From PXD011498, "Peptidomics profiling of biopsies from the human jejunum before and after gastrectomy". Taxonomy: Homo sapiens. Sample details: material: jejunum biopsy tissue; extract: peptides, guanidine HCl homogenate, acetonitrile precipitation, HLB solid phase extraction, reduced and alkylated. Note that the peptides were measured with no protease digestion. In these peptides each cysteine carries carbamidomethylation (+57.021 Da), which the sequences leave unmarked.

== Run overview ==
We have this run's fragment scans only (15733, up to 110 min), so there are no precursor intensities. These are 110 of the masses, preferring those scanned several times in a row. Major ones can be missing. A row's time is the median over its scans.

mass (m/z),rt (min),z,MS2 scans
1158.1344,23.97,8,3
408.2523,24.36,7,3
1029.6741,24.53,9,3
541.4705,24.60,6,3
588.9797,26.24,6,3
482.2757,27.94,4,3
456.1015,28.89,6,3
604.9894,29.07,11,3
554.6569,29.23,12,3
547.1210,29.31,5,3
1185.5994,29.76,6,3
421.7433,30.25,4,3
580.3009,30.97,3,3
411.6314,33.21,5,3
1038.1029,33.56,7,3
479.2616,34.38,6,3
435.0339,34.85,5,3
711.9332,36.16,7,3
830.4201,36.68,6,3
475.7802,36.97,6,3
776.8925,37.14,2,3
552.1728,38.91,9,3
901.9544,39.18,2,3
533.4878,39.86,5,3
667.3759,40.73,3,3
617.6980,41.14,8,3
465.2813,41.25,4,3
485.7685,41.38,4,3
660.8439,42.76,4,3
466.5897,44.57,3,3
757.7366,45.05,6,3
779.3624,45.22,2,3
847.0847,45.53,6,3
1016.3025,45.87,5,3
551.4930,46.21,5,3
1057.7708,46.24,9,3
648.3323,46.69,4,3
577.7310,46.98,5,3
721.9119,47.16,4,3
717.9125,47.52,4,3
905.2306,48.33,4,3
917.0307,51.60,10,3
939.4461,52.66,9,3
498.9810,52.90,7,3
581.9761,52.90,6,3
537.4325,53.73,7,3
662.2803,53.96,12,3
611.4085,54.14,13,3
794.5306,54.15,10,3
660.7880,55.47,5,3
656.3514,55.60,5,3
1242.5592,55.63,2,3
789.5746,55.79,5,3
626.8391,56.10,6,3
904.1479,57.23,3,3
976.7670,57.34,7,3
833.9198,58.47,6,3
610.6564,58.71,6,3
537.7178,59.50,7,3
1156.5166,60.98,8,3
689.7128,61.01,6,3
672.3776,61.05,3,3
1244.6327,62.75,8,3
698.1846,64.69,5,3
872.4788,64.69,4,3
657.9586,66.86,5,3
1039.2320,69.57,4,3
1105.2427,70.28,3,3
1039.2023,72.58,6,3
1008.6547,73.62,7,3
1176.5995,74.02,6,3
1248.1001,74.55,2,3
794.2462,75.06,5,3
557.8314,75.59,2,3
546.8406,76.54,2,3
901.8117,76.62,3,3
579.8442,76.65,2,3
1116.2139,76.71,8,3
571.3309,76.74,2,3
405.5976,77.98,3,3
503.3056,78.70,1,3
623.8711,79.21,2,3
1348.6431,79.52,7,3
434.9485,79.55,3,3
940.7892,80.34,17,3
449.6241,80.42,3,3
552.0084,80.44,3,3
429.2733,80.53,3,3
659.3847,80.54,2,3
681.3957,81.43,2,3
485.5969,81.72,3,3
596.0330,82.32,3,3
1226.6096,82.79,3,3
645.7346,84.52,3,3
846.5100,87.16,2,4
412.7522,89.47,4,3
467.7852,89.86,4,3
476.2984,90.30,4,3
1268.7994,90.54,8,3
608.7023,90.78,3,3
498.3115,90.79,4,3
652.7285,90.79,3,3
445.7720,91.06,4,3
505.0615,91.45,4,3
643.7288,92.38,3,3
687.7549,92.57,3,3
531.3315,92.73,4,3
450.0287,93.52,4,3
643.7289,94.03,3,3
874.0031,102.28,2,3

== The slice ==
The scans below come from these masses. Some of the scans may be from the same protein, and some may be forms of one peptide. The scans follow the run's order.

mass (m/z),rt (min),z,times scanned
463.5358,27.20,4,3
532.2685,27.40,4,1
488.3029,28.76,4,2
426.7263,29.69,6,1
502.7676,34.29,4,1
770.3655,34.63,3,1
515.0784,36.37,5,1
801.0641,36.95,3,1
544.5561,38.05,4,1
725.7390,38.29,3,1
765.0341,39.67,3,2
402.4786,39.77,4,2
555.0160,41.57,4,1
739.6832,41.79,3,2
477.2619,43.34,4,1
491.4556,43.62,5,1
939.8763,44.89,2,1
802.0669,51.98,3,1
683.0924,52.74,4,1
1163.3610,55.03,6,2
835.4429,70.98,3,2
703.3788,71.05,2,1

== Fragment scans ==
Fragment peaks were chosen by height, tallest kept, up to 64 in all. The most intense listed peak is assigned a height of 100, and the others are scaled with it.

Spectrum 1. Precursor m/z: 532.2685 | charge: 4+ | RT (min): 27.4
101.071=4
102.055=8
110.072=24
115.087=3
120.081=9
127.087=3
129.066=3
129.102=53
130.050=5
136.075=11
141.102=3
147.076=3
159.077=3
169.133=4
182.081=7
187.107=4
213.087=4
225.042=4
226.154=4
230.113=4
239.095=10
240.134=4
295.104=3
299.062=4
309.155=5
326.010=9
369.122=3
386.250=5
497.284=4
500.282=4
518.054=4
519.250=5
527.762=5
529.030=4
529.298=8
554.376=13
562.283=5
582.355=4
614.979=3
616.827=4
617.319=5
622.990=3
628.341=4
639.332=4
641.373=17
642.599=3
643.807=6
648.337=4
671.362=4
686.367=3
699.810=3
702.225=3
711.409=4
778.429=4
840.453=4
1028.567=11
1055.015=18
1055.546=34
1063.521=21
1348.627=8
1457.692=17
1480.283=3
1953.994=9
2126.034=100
Explained peaks:
imm(E) 102.06
imm(H) 110.07
imm(Y) 136.08
y2-NH3 213.09
y2 230.11
b3 386.25
prec-H2O++++ 527.76
y6 641.37
y11++ 643.81
y12-NH3++ 699.81
b6 711.41
y7 778.43
b7 840.45
prec++ 1063.52
b11 1348.63
Likeliest peptide: TRKPVEEYANCHLARAPN
Estimated confidence: fairly high

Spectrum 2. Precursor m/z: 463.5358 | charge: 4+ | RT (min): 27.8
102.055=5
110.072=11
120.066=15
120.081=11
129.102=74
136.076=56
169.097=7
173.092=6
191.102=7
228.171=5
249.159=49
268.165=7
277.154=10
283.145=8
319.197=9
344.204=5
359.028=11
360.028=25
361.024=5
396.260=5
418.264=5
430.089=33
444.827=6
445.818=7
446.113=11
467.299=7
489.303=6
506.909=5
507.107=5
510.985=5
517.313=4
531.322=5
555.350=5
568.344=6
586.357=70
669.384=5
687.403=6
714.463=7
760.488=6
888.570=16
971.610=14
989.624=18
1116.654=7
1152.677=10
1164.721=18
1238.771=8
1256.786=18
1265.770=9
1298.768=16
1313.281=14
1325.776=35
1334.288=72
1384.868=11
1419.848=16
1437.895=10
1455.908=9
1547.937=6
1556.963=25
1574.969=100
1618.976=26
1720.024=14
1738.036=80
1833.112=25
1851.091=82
Explained peaks:
y1-H2O 102.06
y1 120.07
imm(F) 120.08
imm(Y) 136.08
int(PA) 169.10
y2-H2O 173.09
y2 191.10
int(VK) 228.17
a2 249.16
int(PAV) 268.17
b2 277.15
y3 319.20
y7++ 344.20
int(PAVK) 396.26
y4 418.26
int(PAVKA) 467.30
y5 489.30
y6-H2O 568.34
y6 586.36
y7-H2O 669.38
y7 687.40
y13++ 714.46
b9 1164.72
b10 1265.77
y14-H2O 1556.96
y14 1574.97
y15-H2O 1720.02
y15 1738.04
Likeliest peptide: LYFKLRSKKTPAVKAT
Estimated confidence: high

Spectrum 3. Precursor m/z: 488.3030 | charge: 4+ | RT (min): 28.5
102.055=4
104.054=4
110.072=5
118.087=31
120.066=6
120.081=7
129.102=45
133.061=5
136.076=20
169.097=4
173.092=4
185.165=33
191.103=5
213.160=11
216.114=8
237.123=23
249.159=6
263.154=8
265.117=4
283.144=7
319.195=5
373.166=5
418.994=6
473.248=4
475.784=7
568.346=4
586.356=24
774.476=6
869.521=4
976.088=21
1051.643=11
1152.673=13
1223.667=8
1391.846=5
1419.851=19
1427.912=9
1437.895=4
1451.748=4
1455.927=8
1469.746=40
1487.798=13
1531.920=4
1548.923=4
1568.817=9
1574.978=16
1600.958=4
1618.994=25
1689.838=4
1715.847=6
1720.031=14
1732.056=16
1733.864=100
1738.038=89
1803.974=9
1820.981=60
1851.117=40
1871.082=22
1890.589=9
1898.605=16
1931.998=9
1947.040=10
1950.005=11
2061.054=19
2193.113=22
Compared with scan 2, the neutral mass is about 99.07 Da heavier. Shared peaks include that scan's y1, y2, y3, y6, y14 and y15.
Explained peaks:
y1-H2O 102.06
y1 120.07
imm(F) 120.08
imm(Y) 136.08
y2-H2O 173.09
a2 185.17
y2 191.10
b2 213.16
y3 319.20
b9++ 568.35
y6 586.36
y15++ 869.52
y13 1427.91
y14 1574.98
y15-H2O 1720.03
y15 1738.04
y16 1851.12
Likeliest peptide: VLYFKLRSKKTPAVKAT
Estimated confidence: high

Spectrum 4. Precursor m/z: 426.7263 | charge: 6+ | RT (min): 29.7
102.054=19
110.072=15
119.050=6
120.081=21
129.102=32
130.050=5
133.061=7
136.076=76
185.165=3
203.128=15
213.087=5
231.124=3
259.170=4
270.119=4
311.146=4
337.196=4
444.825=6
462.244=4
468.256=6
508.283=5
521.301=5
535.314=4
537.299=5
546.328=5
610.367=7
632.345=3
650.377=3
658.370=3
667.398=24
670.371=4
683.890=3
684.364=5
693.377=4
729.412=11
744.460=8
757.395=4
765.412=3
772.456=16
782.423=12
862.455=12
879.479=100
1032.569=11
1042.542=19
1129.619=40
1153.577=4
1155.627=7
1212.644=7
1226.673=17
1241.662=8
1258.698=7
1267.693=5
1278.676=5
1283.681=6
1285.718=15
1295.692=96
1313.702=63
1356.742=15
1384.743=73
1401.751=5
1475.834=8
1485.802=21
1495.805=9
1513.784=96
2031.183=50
Explained peaks:
imm(E) 102.05
imm(H) 110.07
y1 133.06
imm(Y) 136.08
int(PD) 213.09
y2 270.12
int(PDLRK) 610.37
y5-NH3 650.38
y5 667.40
b12-NH3++ 684.36
b13++ 757.40
y6 782.42
y7-NH3 862.46
y7 879.48
b8 1032.57
y8 1042.54
b9 1129.62
y9-H2O 1153.58
b10 1226.67
a11 1285.72
b11-H2O 1295.69
b11 1313.70
a12 1356.74
b12 1384.74
b13 1513.78
Likeliest peptide: ASERRRLYPPSAEYPDLRKHN
Estimated confidence: high

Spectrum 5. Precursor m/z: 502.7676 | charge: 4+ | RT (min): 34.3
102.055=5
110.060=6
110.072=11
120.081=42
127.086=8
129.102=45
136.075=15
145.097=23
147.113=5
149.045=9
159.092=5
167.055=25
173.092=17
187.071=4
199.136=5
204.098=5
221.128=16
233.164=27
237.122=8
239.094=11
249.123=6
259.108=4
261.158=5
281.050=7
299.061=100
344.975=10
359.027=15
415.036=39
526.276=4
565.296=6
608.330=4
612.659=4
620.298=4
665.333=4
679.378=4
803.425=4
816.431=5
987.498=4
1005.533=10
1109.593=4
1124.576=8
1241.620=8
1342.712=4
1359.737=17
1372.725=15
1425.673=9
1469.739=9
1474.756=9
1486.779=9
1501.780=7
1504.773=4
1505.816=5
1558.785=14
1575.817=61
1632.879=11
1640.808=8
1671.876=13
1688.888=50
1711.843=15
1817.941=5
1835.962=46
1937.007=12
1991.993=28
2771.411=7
Explained peaks:
imm(H) 110.07
imm(F) 120.08
imm(Y) 136.08
a2 145.10
b2 173.09
y2-NH3 187.07
y2 204.10
int(TF-CO) 221.13
int(FI-CO) 233.16
int(TF) 249.12
int(FI) 261.16
y5 608.33
y15+++ 612.66
b11++ 665.33
y6 679.38
y7 816.43
y9 1109.59
y11-NH3 1342.71
y11 1359.74
y12 1474.76
y13-NH3 1558.79
y13 1575.82
y14-NH3 1671.88
y14 1688.89
y15-H2O 1817.94
y15 1835.96
y16 1937.01
Likeliest peptide: ATFITDHIRHHAKYLNA
Estimated confidence: high

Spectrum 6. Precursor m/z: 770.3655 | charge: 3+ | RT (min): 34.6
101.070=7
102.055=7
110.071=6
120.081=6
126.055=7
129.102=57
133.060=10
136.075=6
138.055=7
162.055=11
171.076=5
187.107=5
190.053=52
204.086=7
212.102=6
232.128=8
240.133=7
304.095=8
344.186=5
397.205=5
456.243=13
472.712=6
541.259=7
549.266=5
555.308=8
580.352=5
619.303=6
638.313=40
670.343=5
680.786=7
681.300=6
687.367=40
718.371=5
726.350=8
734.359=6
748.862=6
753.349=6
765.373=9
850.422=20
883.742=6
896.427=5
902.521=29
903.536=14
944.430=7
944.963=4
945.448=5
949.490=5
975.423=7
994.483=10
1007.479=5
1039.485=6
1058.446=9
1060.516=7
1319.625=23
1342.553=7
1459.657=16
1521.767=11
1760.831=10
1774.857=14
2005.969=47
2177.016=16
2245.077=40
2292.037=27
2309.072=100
Explained peaks:
imm(E) 102.06
y1 133.06
imm(Y) 136.08
a1 162.06
b1 190.05
y2 232.13
b2 304.10
y6++ 344.19
int(PTEK) 456.24
int(PTEKV) 555.31
y6-NH3 670.34
y6 687.37
y7 850.42
y8 949.49
b16++ 975.42
y17-H2O++ 994.48
b17++ 1039.49
y18++ 1060.52
b12 1459.66
y17 2005.97
b18 2177.02
prec 2309.07
Likeliest peptide: [+42.0106]-M[+15.9949]NPNCARCGKIVYPTEKVN
Estimated confidence: fairly high

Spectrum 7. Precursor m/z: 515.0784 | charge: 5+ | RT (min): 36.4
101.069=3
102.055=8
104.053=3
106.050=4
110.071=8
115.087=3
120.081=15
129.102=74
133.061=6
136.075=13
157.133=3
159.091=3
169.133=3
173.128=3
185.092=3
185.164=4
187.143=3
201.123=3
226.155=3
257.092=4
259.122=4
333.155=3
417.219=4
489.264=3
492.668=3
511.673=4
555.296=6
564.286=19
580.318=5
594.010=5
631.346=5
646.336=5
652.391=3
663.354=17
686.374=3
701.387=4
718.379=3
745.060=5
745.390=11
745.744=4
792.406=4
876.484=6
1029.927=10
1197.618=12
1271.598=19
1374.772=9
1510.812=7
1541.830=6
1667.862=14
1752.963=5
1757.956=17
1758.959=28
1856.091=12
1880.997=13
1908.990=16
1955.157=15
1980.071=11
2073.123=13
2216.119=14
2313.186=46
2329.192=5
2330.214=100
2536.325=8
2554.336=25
Explained peaks:
imm(Q) 101.07
imm(E) 102.06
imm(F) 120.08
y1 133.06
int(LS-CO) 173.13
int(LS) 201.12
int(KP) 226.16
y3 417.22
prec-NH3^5 511.67
y4 564.29
y5-NH3 646.34
y5 663.35
y19+++ 745.06
y19+++ iso1 745.39
y6 792.41
b11 1197.62
y11 1374.77
b17 1908.99
y18 2073.12
y19-NH3 2216.12
y20-NH3 2313.19
y20 2330.21
Likeliest peptide: [+42.0106]-AKPCGVRLSGEARKQVEVFRQN
Estimated confidence: fairly high

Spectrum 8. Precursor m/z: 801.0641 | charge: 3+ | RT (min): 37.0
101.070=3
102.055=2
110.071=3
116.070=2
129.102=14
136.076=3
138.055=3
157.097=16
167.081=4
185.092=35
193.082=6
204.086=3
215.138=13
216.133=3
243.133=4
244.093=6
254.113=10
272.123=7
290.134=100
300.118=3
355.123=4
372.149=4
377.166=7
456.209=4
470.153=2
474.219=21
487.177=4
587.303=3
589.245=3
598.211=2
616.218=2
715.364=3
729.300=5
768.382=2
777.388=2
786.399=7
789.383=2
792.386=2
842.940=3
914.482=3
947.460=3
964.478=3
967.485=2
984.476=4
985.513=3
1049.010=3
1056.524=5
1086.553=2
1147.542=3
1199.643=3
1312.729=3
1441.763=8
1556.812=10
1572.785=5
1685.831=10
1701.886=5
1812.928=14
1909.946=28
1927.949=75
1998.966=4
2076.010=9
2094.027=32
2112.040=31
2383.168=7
Explained peaks:
imm(Q) 101.07
a1 102.06
int(PS-CO) 157.10
int(PS-H2O) 167.08
int(PS) 185.09
y2 193.08
a2 215.14
int(SK) 216.13
b2 243.13
int(DQ) 244.09
y3-H2O 272.12
y3 290.13
int(DPS) 300.12
int(DQQ) 372.15
y4 377.17
y5-H2O 456.21
y5 474.22
int(DQQD) 487.18
b5 587.30
y6 589.25
b6 715.36
b7-H2O 768.38
b7 786.40
b15++ 842.94
b8 914.48
b17++ 964.48
b19++ 1056.52
b12 1312.73
b14 1556.81
b16 1812.93
b17-H2O 1909.95
b17 1927.95
b19-H2O 2094.03
b19 2112.04
Likeliest peptide: EISKEQAKATLLEDQQDPSPSS
Estimated confidence: high

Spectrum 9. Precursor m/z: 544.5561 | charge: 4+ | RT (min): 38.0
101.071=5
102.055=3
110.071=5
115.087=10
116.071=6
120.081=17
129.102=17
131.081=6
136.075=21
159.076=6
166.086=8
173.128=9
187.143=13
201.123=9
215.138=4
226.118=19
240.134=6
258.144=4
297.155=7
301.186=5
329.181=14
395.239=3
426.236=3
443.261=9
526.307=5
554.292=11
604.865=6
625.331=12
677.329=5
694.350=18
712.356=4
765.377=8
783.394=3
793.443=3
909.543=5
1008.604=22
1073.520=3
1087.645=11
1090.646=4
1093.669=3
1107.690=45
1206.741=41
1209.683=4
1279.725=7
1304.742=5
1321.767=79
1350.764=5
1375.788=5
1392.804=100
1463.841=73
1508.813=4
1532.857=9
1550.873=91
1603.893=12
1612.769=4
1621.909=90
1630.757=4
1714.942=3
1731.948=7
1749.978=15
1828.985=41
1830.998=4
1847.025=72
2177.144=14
Explained peaks:
imm(Q) 101.07
imm(H) 110.07
int(AS-CO) 131.08
int(AS) 159.08
a2 173.13
b2 201.12
int(PQ) 226.12
b3-H2O 240.13
b3 258.14
int(APQ) 297.16
a4 301.19
b4 329.18
b5 426.24
y4-NH3 443.26
b6 554.29
b7 625.33
b8-H2O 694.35
b8 712.36
b9 783.39
y7-NH3 793.44
y8 909.54
y9 1008.60
y10-NH3 1090.65
y11 1206.74
y12-NH3 1304.74
y12 1321.77
y13-NH3 1375.79
y13 1392.80
y14 1463.84
y15-H2O 1532.86
y15 1550.87
y16-H2O 1603.89
y16 1621.91
y17-H2O 1731.95
y17 1749.98
y18 1847.03
Likeliest peptide: LSGAPQASAADVVVVHGRRTAI
Estimated confidence: high

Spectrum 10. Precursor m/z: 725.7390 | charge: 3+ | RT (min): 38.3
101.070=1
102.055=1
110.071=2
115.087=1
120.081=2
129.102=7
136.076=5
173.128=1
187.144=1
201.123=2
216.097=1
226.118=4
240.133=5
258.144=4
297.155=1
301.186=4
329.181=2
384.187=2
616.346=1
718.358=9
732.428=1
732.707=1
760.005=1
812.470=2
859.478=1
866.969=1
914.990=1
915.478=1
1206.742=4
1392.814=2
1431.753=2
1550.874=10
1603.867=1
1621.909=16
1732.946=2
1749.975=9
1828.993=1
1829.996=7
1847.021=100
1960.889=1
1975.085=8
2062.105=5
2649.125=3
The same neutral mass as scan 9, in a different charge state and at about the same time. The peaks in common include that scan's b3, b4, y11, y13, y15, y16, y17 and y18.
Explained peaks:
imm(Q) 101.07
imm(H) 110.07
a2 173.13
b2 201.12
int(SGA) 216.10
int(PQ) 226.12
b3-H2O 240.13
b3 258.14
int(APQ) 297.16
a4 301.19
b4 329.18
int(PQAS) 384.19
y14++ 732.43
y17-NH3++ 866.97
y11 1206.74
y13 1392.81
y15 1550.87
y16 1621.91
y17-NH3 1732.95
y17 1749.98
y18-H2O 1828.99
y18-NH3 1830.00
y18 1847.02
y20 1975.09
y21 2062.11
Likeliest peptide: LSGAPQASAADVVVVHGRRTAI
Estimated confidence: fairly high

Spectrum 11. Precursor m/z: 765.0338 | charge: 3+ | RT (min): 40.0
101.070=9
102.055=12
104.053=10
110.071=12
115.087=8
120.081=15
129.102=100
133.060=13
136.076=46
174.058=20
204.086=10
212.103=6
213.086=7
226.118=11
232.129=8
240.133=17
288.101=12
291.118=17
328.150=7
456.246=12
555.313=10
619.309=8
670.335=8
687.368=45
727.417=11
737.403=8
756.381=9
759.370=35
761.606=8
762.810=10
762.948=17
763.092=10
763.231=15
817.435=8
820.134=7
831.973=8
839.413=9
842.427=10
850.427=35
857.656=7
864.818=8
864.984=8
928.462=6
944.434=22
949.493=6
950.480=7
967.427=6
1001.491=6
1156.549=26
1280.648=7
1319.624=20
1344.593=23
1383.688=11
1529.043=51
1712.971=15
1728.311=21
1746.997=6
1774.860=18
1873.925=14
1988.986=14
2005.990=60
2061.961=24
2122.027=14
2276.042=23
Against scan 6, the neutral mass is about 16.00 Da lighter. The peaks in common include scan 6's y1, y2, y6, y7, y8 and y17. Moved by the same mass: that scan's b1 to 174.06, b2 to 288.10.
Explained peaks:
imm(E) 102.06
imm(M) 104.05
y1 133.06
imm(Y) 136.08
b1 174.06
y2 232.13
b2 288.10
int(PTE) 328.15
int(PTEK) 456.25
int(PTEKV) 555.31
y6-NH3 670.34
y6 687.37
y7 850.43
y8 949.49
b11 1344.59
y17 2005.99
b17 2061.96
Likeliest peptide: [+42.0106]-MNPNCARCGKIVYPTEKVN
Estimated confidence: fairly high

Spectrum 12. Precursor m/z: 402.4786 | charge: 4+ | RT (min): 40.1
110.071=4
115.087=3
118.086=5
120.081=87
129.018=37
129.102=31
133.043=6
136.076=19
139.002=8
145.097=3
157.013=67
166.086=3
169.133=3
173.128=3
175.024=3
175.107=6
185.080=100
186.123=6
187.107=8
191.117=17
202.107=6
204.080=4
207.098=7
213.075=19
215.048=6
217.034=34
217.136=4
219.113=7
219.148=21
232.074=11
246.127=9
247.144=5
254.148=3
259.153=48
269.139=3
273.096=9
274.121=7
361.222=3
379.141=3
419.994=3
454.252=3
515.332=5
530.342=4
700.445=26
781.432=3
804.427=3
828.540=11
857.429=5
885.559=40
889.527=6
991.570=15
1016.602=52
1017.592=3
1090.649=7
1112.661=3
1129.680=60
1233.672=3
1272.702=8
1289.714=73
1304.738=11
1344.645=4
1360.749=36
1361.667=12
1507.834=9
Explained peaks:
imm(F) 120.08
y1-H2O 129.10
imm(C(cam)) 133.04
int(GK) 186.12
int(FA-CO) 191.12
int(AC-CO) 204.08
int(FA) 219.11
a2 219.15
int(AC) 232.07
int(CL-CO) 246.13
b2 247.14
int(CL) 274.12
int(FAC) 379.14
y12+++ 454.25
y4 530.34
y6 700.45
y7 828.54
y8 885.56
y9 1016.60
y10-NH3 1112.66
y10 1129.68
y11-NH3 1272.70
y11 1289.71
y12 1360.75
y13 1507.83
Likeliest peptide: VFACLMGKGLNRIK
Estimated confidence: high

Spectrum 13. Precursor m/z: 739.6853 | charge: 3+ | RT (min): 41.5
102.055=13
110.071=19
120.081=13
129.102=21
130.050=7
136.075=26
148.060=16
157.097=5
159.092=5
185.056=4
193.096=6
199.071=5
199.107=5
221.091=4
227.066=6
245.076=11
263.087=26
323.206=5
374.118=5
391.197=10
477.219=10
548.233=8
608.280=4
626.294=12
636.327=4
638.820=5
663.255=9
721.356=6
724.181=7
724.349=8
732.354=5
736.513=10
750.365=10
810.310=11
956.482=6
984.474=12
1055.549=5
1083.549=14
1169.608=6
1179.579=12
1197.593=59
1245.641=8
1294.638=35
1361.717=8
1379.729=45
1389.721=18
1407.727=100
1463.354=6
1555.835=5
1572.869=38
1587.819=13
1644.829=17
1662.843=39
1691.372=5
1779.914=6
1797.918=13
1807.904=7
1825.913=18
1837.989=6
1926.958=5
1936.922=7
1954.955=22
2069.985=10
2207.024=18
Explained peaks:
imm(E) 102.06
imm(H) 110.07
imm(F) 120.08
y1-H2O 130.05
imm(Y) 136.08
y1 148.06
int(GY-CO) 193.10
int(PT) 199.11
int(GY) 221.09
y2-H2O 245.08
y2 263.09
y3-H2O 374.12
int(PTGYE) 548.23
b5 636.33
b11-H2O++ 638.82
b6-H2O 732.35
b6 750.37
y7 810.31
a8 956.48
b8 984.47
a9 1055.55
b9 1083.55
b10-H2O 1179.58
b10 1197.59
b11 1294.64
a12 1379.73
b12-H2O 1389.72
b12 1407.73
b14-H2O 1587.82
b15-H2O 1644.83
b15 1662.84
a16 1797.92
b16-H2O 1807.90
b16 1825.91
a17 1926.96
b17-H2O 1936.92
b17 1954.96
b18 2069.99
Likeliest peptide: HTLFHNPHVNPLPTGYEDE
Estimated confidence: high

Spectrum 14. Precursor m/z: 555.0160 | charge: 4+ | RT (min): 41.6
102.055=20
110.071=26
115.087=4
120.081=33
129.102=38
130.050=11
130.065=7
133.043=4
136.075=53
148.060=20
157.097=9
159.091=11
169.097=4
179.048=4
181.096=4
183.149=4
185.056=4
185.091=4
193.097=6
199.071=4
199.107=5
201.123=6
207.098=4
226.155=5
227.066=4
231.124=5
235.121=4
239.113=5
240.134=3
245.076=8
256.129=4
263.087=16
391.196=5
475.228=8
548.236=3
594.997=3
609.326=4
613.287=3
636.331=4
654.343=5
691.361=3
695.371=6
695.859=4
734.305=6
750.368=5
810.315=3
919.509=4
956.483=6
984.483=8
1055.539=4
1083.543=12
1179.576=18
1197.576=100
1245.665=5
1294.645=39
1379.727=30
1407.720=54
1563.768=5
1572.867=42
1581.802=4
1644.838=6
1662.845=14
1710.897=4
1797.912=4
The same neutral mass as scan 13, at another charge and at about the same time. Recurring here: scan 13's b9, b10, b11, b12, b15, y1, y2 and y7.
Explained peaks:
imm(E) 102.06
imm(H) 110.07
imm(F) 120.08
y1-H2O 130.05
imm(Y) 136.08
y1 148.06
int(PT-H2O) 181.10
int(PT) 199.11
b2 239.11
y2-H2O 245.08
int(PTG) 256.13
y2 263.09
int(PTGYE) 548.24
b5 636.33
b12-H2O++ 695.37
b12-NH3++ 695.86
b6 750.37
y7 810.32
a8 956.48
b8 984.48
b9 1083.54
b10-H2O 1179.58
b10 1197.58
b11 1294.65
a12 1379.73
b12 1407.72
b15-H2O 1644.84
b15 1662.85
Likeliest peptide: HTLFHNPHVNPLPTGYEDE
Estimated confidence: high

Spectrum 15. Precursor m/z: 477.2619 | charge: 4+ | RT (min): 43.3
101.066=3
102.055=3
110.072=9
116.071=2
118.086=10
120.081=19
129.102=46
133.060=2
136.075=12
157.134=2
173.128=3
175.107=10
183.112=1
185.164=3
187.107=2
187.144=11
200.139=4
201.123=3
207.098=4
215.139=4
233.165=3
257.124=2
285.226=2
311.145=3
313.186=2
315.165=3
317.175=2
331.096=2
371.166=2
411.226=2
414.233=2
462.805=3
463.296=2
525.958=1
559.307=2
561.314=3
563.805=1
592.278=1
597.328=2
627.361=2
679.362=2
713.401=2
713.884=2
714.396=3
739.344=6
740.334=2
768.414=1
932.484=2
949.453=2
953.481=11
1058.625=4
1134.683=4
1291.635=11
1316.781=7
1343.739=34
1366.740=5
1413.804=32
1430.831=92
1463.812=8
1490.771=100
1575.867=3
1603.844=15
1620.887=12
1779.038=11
Explained peaks:
y1 118.09
imm(F) 120.08
y2 175.11
b2-NH3 183.11
b2 200.14
b3 315.17
b4 414.23
b9 932.48
b13 1343.74
b14 1490.77
a15 1575.87
b15 1603.84
Likeliest peptide: AKDVKFGADARALM[+15.9949]LQGV
Estimated confidence: high

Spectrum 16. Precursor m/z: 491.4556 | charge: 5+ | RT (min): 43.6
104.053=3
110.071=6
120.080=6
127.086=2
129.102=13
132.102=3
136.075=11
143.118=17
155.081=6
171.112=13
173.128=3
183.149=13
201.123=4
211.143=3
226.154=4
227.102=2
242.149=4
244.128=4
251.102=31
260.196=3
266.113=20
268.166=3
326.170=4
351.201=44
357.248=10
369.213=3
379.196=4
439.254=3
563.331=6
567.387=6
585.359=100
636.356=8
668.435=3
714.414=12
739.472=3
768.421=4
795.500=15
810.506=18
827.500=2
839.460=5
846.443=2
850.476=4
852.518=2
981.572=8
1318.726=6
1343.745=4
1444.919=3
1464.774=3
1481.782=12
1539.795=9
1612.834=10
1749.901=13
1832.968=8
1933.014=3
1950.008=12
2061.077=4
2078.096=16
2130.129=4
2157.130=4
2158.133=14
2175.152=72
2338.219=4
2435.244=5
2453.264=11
Explained peaks:
imm(M) 104.05
imm(H) 110.07
imm(Y) 136.08
y2-NH3 227.10
y2 244.13
a2 251.10
y3-NH3 326.17
int(PKSLH) 563.33
y5 636.36
y11 1318.73
y12-NH3 1464.77
y12 1481.78
y13 1612.83
y14 1749.90
y16 1950.01
y17-NH3 2061.08
y17 2078.10
y18-H2O 2157.13
y18-NH3 2158.13
y18 2175.15
y19 2338.22
Likeliest peptide: DYPKSLHMYANRLLDHRVPQ
Estimated confidence: high

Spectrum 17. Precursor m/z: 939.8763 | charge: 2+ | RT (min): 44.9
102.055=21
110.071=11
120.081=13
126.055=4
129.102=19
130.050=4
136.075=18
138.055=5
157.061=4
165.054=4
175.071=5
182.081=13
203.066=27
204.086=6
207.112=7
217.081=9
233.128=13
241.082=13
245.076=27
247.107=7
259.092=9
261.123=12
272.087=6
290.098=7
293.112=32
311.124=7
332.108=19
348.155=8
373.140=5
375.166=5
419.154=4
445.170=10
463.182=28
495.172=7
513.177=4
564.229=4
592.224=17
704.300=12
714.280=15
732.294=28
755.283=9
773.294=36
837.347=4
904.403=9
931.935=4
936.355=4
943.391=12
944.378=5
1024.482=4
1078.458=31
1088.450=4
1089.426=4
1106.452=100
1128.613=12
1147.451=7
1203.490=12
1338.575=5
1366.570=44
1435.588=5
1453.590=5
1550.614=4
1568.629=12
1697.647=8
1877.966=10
Explained peaks:
imm(E) 102.06
imm(H) 110.07
imm(F) 120.08
imm(Y) 136.08
a2 175.07
y1 182.08
b2 203.07
int(DE-CO) 217.08
int(YP-CO) 233.13
int(DE) 245.08
int(YP) 261.12
b3-H2O 272.09
b3 290.10
y2-H2O 293.11
y2 311.12
int(SDE) 332.11
int(PYS) 348.16
int(PNY) 375.17
b4-H2O 419.15
int(PYSD) 463.18
y4-H2O 495.17
y4 513.18
int(PYSDE) 592.22
a7 704.30
b7-H2O 714.28
b7 732.29
y6-H2O 755.28
y6 773.29
y7 936.36
b9 943.39
a10 1078.46
b10-H2O 1088.45
b10-NH3 1089.43
b10 1106.45
y9 1147.45
b11 1203.49
a12 1338.58
b12 1366.57
b13-H2O 1435.59
b13 1453.59
b14-H2O 1550.61
b14 1568.63
b15 1697.65
Likeliest peptide: SDSFASHPNYPYSDEY
Estimated confidence: high

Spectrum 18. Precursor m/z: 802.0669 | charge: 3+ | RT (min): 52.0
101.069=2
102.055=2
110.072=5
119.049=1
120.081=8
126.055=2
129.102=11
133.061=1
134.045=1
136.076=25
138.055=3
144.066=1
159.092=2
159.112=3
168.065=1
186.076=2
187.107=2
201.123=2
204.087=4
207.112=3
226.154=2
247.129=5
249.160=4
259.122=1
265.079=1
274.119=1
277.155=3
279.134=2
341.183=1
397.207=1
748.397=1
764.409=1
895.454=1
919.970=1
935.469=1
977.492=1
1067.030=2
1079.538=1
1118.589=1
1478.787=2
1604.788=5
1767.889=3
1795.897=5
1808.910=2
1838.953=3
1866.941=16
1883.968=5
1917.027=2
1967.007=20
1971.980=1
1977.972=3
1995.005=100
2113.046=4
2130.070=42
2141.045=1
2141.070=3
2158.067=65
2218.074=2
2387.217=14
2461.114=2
Explained peaks:
imm(E) 102.06
imm(F) 120.08
y1 134.05
imm(Y) 136.08
imm(W) 159.09
a2 159.11
b2 187.11
y2 247.13
int(YI-CO) 249.16
int(YI) 277.16
b18++ 1079.54
b10 1118.59
b13 1478.79
b15 1795.90
a16 1838.95
b16 1866.94
a17 1967.01
b17-NH3 1977.97
b17 1995.01
a18 2130.07
b18-NH3 2141.05
b18 2158.07
y18 2218.07
Likeliest peptide: SVLKRQGYGEGFRWMAQYID
Estimated confidence: fairly high

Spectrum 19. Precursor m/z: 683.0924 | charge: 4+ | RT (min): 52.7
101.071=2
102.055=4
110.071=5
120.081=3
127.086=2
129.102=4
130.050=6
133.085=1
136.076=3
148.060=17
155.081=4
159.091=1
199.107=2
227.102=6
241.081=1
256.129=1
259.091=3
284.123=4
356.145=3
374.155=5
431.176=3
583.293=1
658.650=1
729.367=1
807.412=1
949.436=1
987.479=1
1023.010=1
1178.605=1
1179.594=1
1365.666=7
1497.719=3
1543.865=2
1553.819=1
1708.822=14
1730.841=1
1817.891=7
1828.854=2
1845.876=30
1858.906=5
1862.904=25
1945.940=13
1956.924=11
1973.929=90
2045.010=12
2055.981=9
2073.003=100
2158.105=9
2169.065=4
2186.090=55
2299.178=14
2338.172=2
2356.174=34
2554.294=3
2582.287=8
Explained peaks:
imm(Q) 101.07
imm(E) 102.06
imm(H) 110.07
int(GP-CO) 127.09
y1-H2O 130.05
y1 148.06
int(GP) 155.08
imm(W) 159.09
int(PE-CO) 199.11
int(PE) 227.10
y2-H2O 259.09
int(GPE) 284.12
y3-H2O 356.15
y3 374.16
y4 431.18
b16+++ 658.65
b18+++ 729.37
b16++ 987.48
b20++ 1178.61
b12 1497.72
b14 1708.82
a15 1817.89
b15-NH3 1828.85
b15 1845.88
a16 1945.94
b16-NH3 1956.92
b16 1973.93
a17 2045.01
b17-NH3 2055.98
b17 2073.00
a18 2158.11
b18-NH3 2169.07
b18 2186.09
b19 2299.18
b20-H2O 2338.17
b20 2356.17
a22 2554.29
b22 2582.29
Likeliest peptide: DQGEERPRLWVMPNHQVLLGPEE
Estimated confidence: fairly high

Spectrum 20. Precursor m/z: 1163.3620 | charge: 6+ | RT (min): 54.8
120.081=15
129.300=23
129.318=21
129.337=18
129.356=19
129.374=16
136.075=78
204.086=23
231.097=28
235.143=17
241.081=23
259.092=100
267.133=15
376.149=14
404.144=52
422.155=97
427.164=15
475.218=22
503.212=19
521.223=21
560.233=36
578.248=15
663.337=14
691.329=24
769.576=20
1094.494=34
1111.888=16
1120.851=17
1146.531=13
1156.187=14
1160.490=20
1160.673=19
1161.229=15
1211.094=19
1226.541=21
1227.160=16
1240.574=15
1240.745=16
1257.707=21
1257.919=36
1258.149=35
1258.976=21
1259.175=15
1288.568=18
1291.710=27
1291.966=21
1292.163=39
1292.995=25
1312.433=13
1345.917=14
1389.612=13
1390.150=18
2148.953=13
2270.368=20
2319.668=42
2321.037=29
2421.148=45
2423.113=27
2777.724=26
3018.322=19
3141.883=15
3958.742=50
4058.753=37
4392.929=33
Explained peaks: none made
Likeliest peptide: not identified

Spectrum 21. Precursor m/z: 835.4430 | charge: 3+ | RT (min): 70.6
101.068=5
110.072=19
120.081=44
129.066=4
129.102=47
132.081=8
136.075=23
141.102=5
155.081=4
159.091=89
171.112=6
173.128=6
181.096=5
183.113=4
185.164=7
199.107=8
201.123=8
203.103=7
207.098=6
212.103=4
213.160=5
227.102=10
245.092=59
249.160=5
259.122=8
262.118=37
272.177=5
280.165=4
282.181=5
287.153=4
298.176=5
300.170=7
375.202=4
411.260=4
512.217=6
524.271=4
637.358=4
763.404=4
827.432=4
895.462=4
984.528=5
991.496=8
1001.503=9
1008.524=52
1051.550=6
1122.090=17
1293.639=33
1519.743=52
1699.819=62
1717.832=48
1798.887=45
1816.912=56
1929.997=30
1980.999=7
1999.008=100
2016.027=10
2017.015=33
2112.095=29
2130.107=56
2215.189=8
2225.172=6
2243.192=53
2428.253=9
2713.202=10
Explained peaks:
imm(F) 120.08
int(GA) 129.07
imm(Y) 136.08
int(PG) 155.08
imm(W) 159.09
int(LG) 171.11
int(TV-CO) 173.13
int(PT-H2O) 181.10
int(TV-H2O) 183.11
int(VL-CO) 185.16
int(PT) 199.11
int(TV) 201.12
int(VL) 213.16
int(PE) 227.10
a2 249.16
y2 262.12
int(LW-CO) 272.18
int(PTV-H2O) 280.17
int(PTV) 298.18
int(LW) 300.17
y3 375.20
int(PTVL) 411.26
int(PGMPE) 512.22
int(PEPTV) 524.27
int(PEPTVL) 637.36
b9-NH3 991.50
b9 1008.52
b21++ 1122.09
b12 1293.64
b14 1519.74
b16-H2O 1699.82
b16 1717.83
b17-H2O 1798.89
b17 1816.91
b18 1930.00
b19-H2O 1999.01
b19 2017.02
b20-H2O 2112.10
b20 2130.11
a21 2215.19
b21-H2O 2225.17
b21 2243.19
Likeliest peptide: YLGFKRGADPGMPEPTVLSLLWG
Estimated confidence: fairly high

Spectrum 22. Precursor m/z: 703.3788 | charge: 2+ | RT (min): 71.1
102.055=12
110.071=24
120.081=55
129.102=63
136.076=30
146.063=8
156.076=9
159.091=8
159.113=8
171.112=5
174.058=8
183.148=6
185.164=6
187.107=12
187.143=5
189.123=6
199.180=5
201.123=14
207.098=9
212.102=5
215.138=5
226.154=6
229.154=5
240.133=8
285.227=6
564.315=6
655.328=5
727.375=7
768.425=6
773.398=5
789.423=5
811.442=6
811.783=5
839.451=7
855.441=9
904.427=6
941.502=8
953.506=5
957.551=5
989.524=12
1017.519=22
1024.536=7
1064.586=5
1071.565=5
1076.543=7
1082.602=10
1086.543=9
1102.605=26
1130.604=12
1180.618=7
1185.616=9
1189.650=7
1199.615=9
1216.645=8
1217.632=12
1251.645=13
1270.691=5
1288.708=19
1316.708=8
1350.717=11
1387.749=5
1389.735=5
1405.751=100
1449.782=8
Explained peaks:
a1 146.06
y2-H2O 171.11
b1 174.06
y2 189.12
b6 773.40
b7 904.43
a8 989.52
b8 1017.52
a9 1102.61
b9 1130.60
b10-H2O 1199.62
b10 1217.63
a11 1288.71
b11 1316.71
prec 1405.75
Likeliest peptide: [+42.0106]-MDSLRKMLISVA
Estimated confidence: fairly high

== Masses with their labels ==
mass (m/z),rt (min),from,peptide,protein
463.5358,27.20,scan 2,LYFKLRSKKTPAVKAT,ATP5MK
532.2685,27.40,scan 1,TRKPVEEYANCHLARAPN,TF
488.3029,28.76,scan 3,VLYFKLRSKKTPAVKAT,ATP5MK
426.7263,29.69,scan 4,ASERRRLYPPSAEYPDLRKHN,CKMT1A
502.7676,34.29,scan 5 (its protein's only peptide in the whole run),ATFITDHIRHHAKYLNA,ESD (rests on one peptide)
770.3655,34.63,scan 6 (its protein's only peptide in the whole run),[+42.0106]-M[+15.9949]NPNCARCGKIVYPTEKVN,LASP1 (rests on one peptide)
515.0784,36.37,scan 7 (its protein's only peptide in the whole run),[+42.0106]-AKPCGVRLSGEARKQVEVFRQN,PSME2 (rests on one peptide)
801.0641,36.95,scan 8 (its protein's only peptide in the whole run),EISKEQAKATLLEDQQDPSPSS,EML4 (rests on one peptide)
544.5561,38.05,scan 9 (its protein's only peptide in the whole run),LSGAPQASAADVVVVHGRRTAI,ACAA1 (rests on one peptide)
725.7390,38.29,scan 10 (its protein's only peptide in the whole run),LSGAPQASAADVVVVHGRRTAI,ACAA1 (rests on one peptide)
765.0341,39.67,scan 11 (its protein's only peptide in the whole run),[+42.0106]-MNPNCARCGKIVYPTEKVN,LASP1 (rests on one peptide)
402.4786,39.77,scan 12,VFACLMGKGLNRIK,PLS1
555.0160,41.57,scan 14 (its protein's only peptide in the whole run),HTLFHNPHVNPLPTGYEDE,COX6A1 (rests on one peptide)
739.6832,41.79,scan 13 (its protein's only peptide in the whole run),HTLFHNPHVNPLPTGYEDE,COX6A1 (rests on one peptide)
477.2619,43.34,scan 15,AKDVKFGADARALM[+15.9949]LQGV,HSPD1
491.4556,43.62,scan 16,DYPKSLHMYANRLLDHRVPQ,APOB
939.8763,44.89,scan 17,SDSFASHPNYPYSDEY,AKR1C3
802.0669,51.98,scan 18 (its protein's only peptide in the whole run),SVLKRQGYGEGFRWMAQYID,SAR1B (rests on one peptide)
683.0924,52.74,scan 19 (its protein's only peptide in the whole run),DQGEERPRLWVMPNHQVLLGPEE,PRAP1 (rests on one peptide)
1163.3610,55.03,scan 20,unlabelled,-
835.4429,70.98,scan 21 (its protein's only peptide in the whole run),YLGFKRGADPGMPEPTVLSLLWG,TOMM7 (rests on one peptide)
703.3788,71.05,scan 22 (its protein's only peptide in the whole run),[+42.0106]-MDSLRKMLISVA,UQCC3 (rests on one peptide)

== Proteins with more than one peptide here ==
- Scans 2 and 3: 2 peptides of ATP synthase F(0) complex subunit k, mitochondrial (ATP5MK, Q96IX5). These scans cover residues 42-58 of its 58 residues.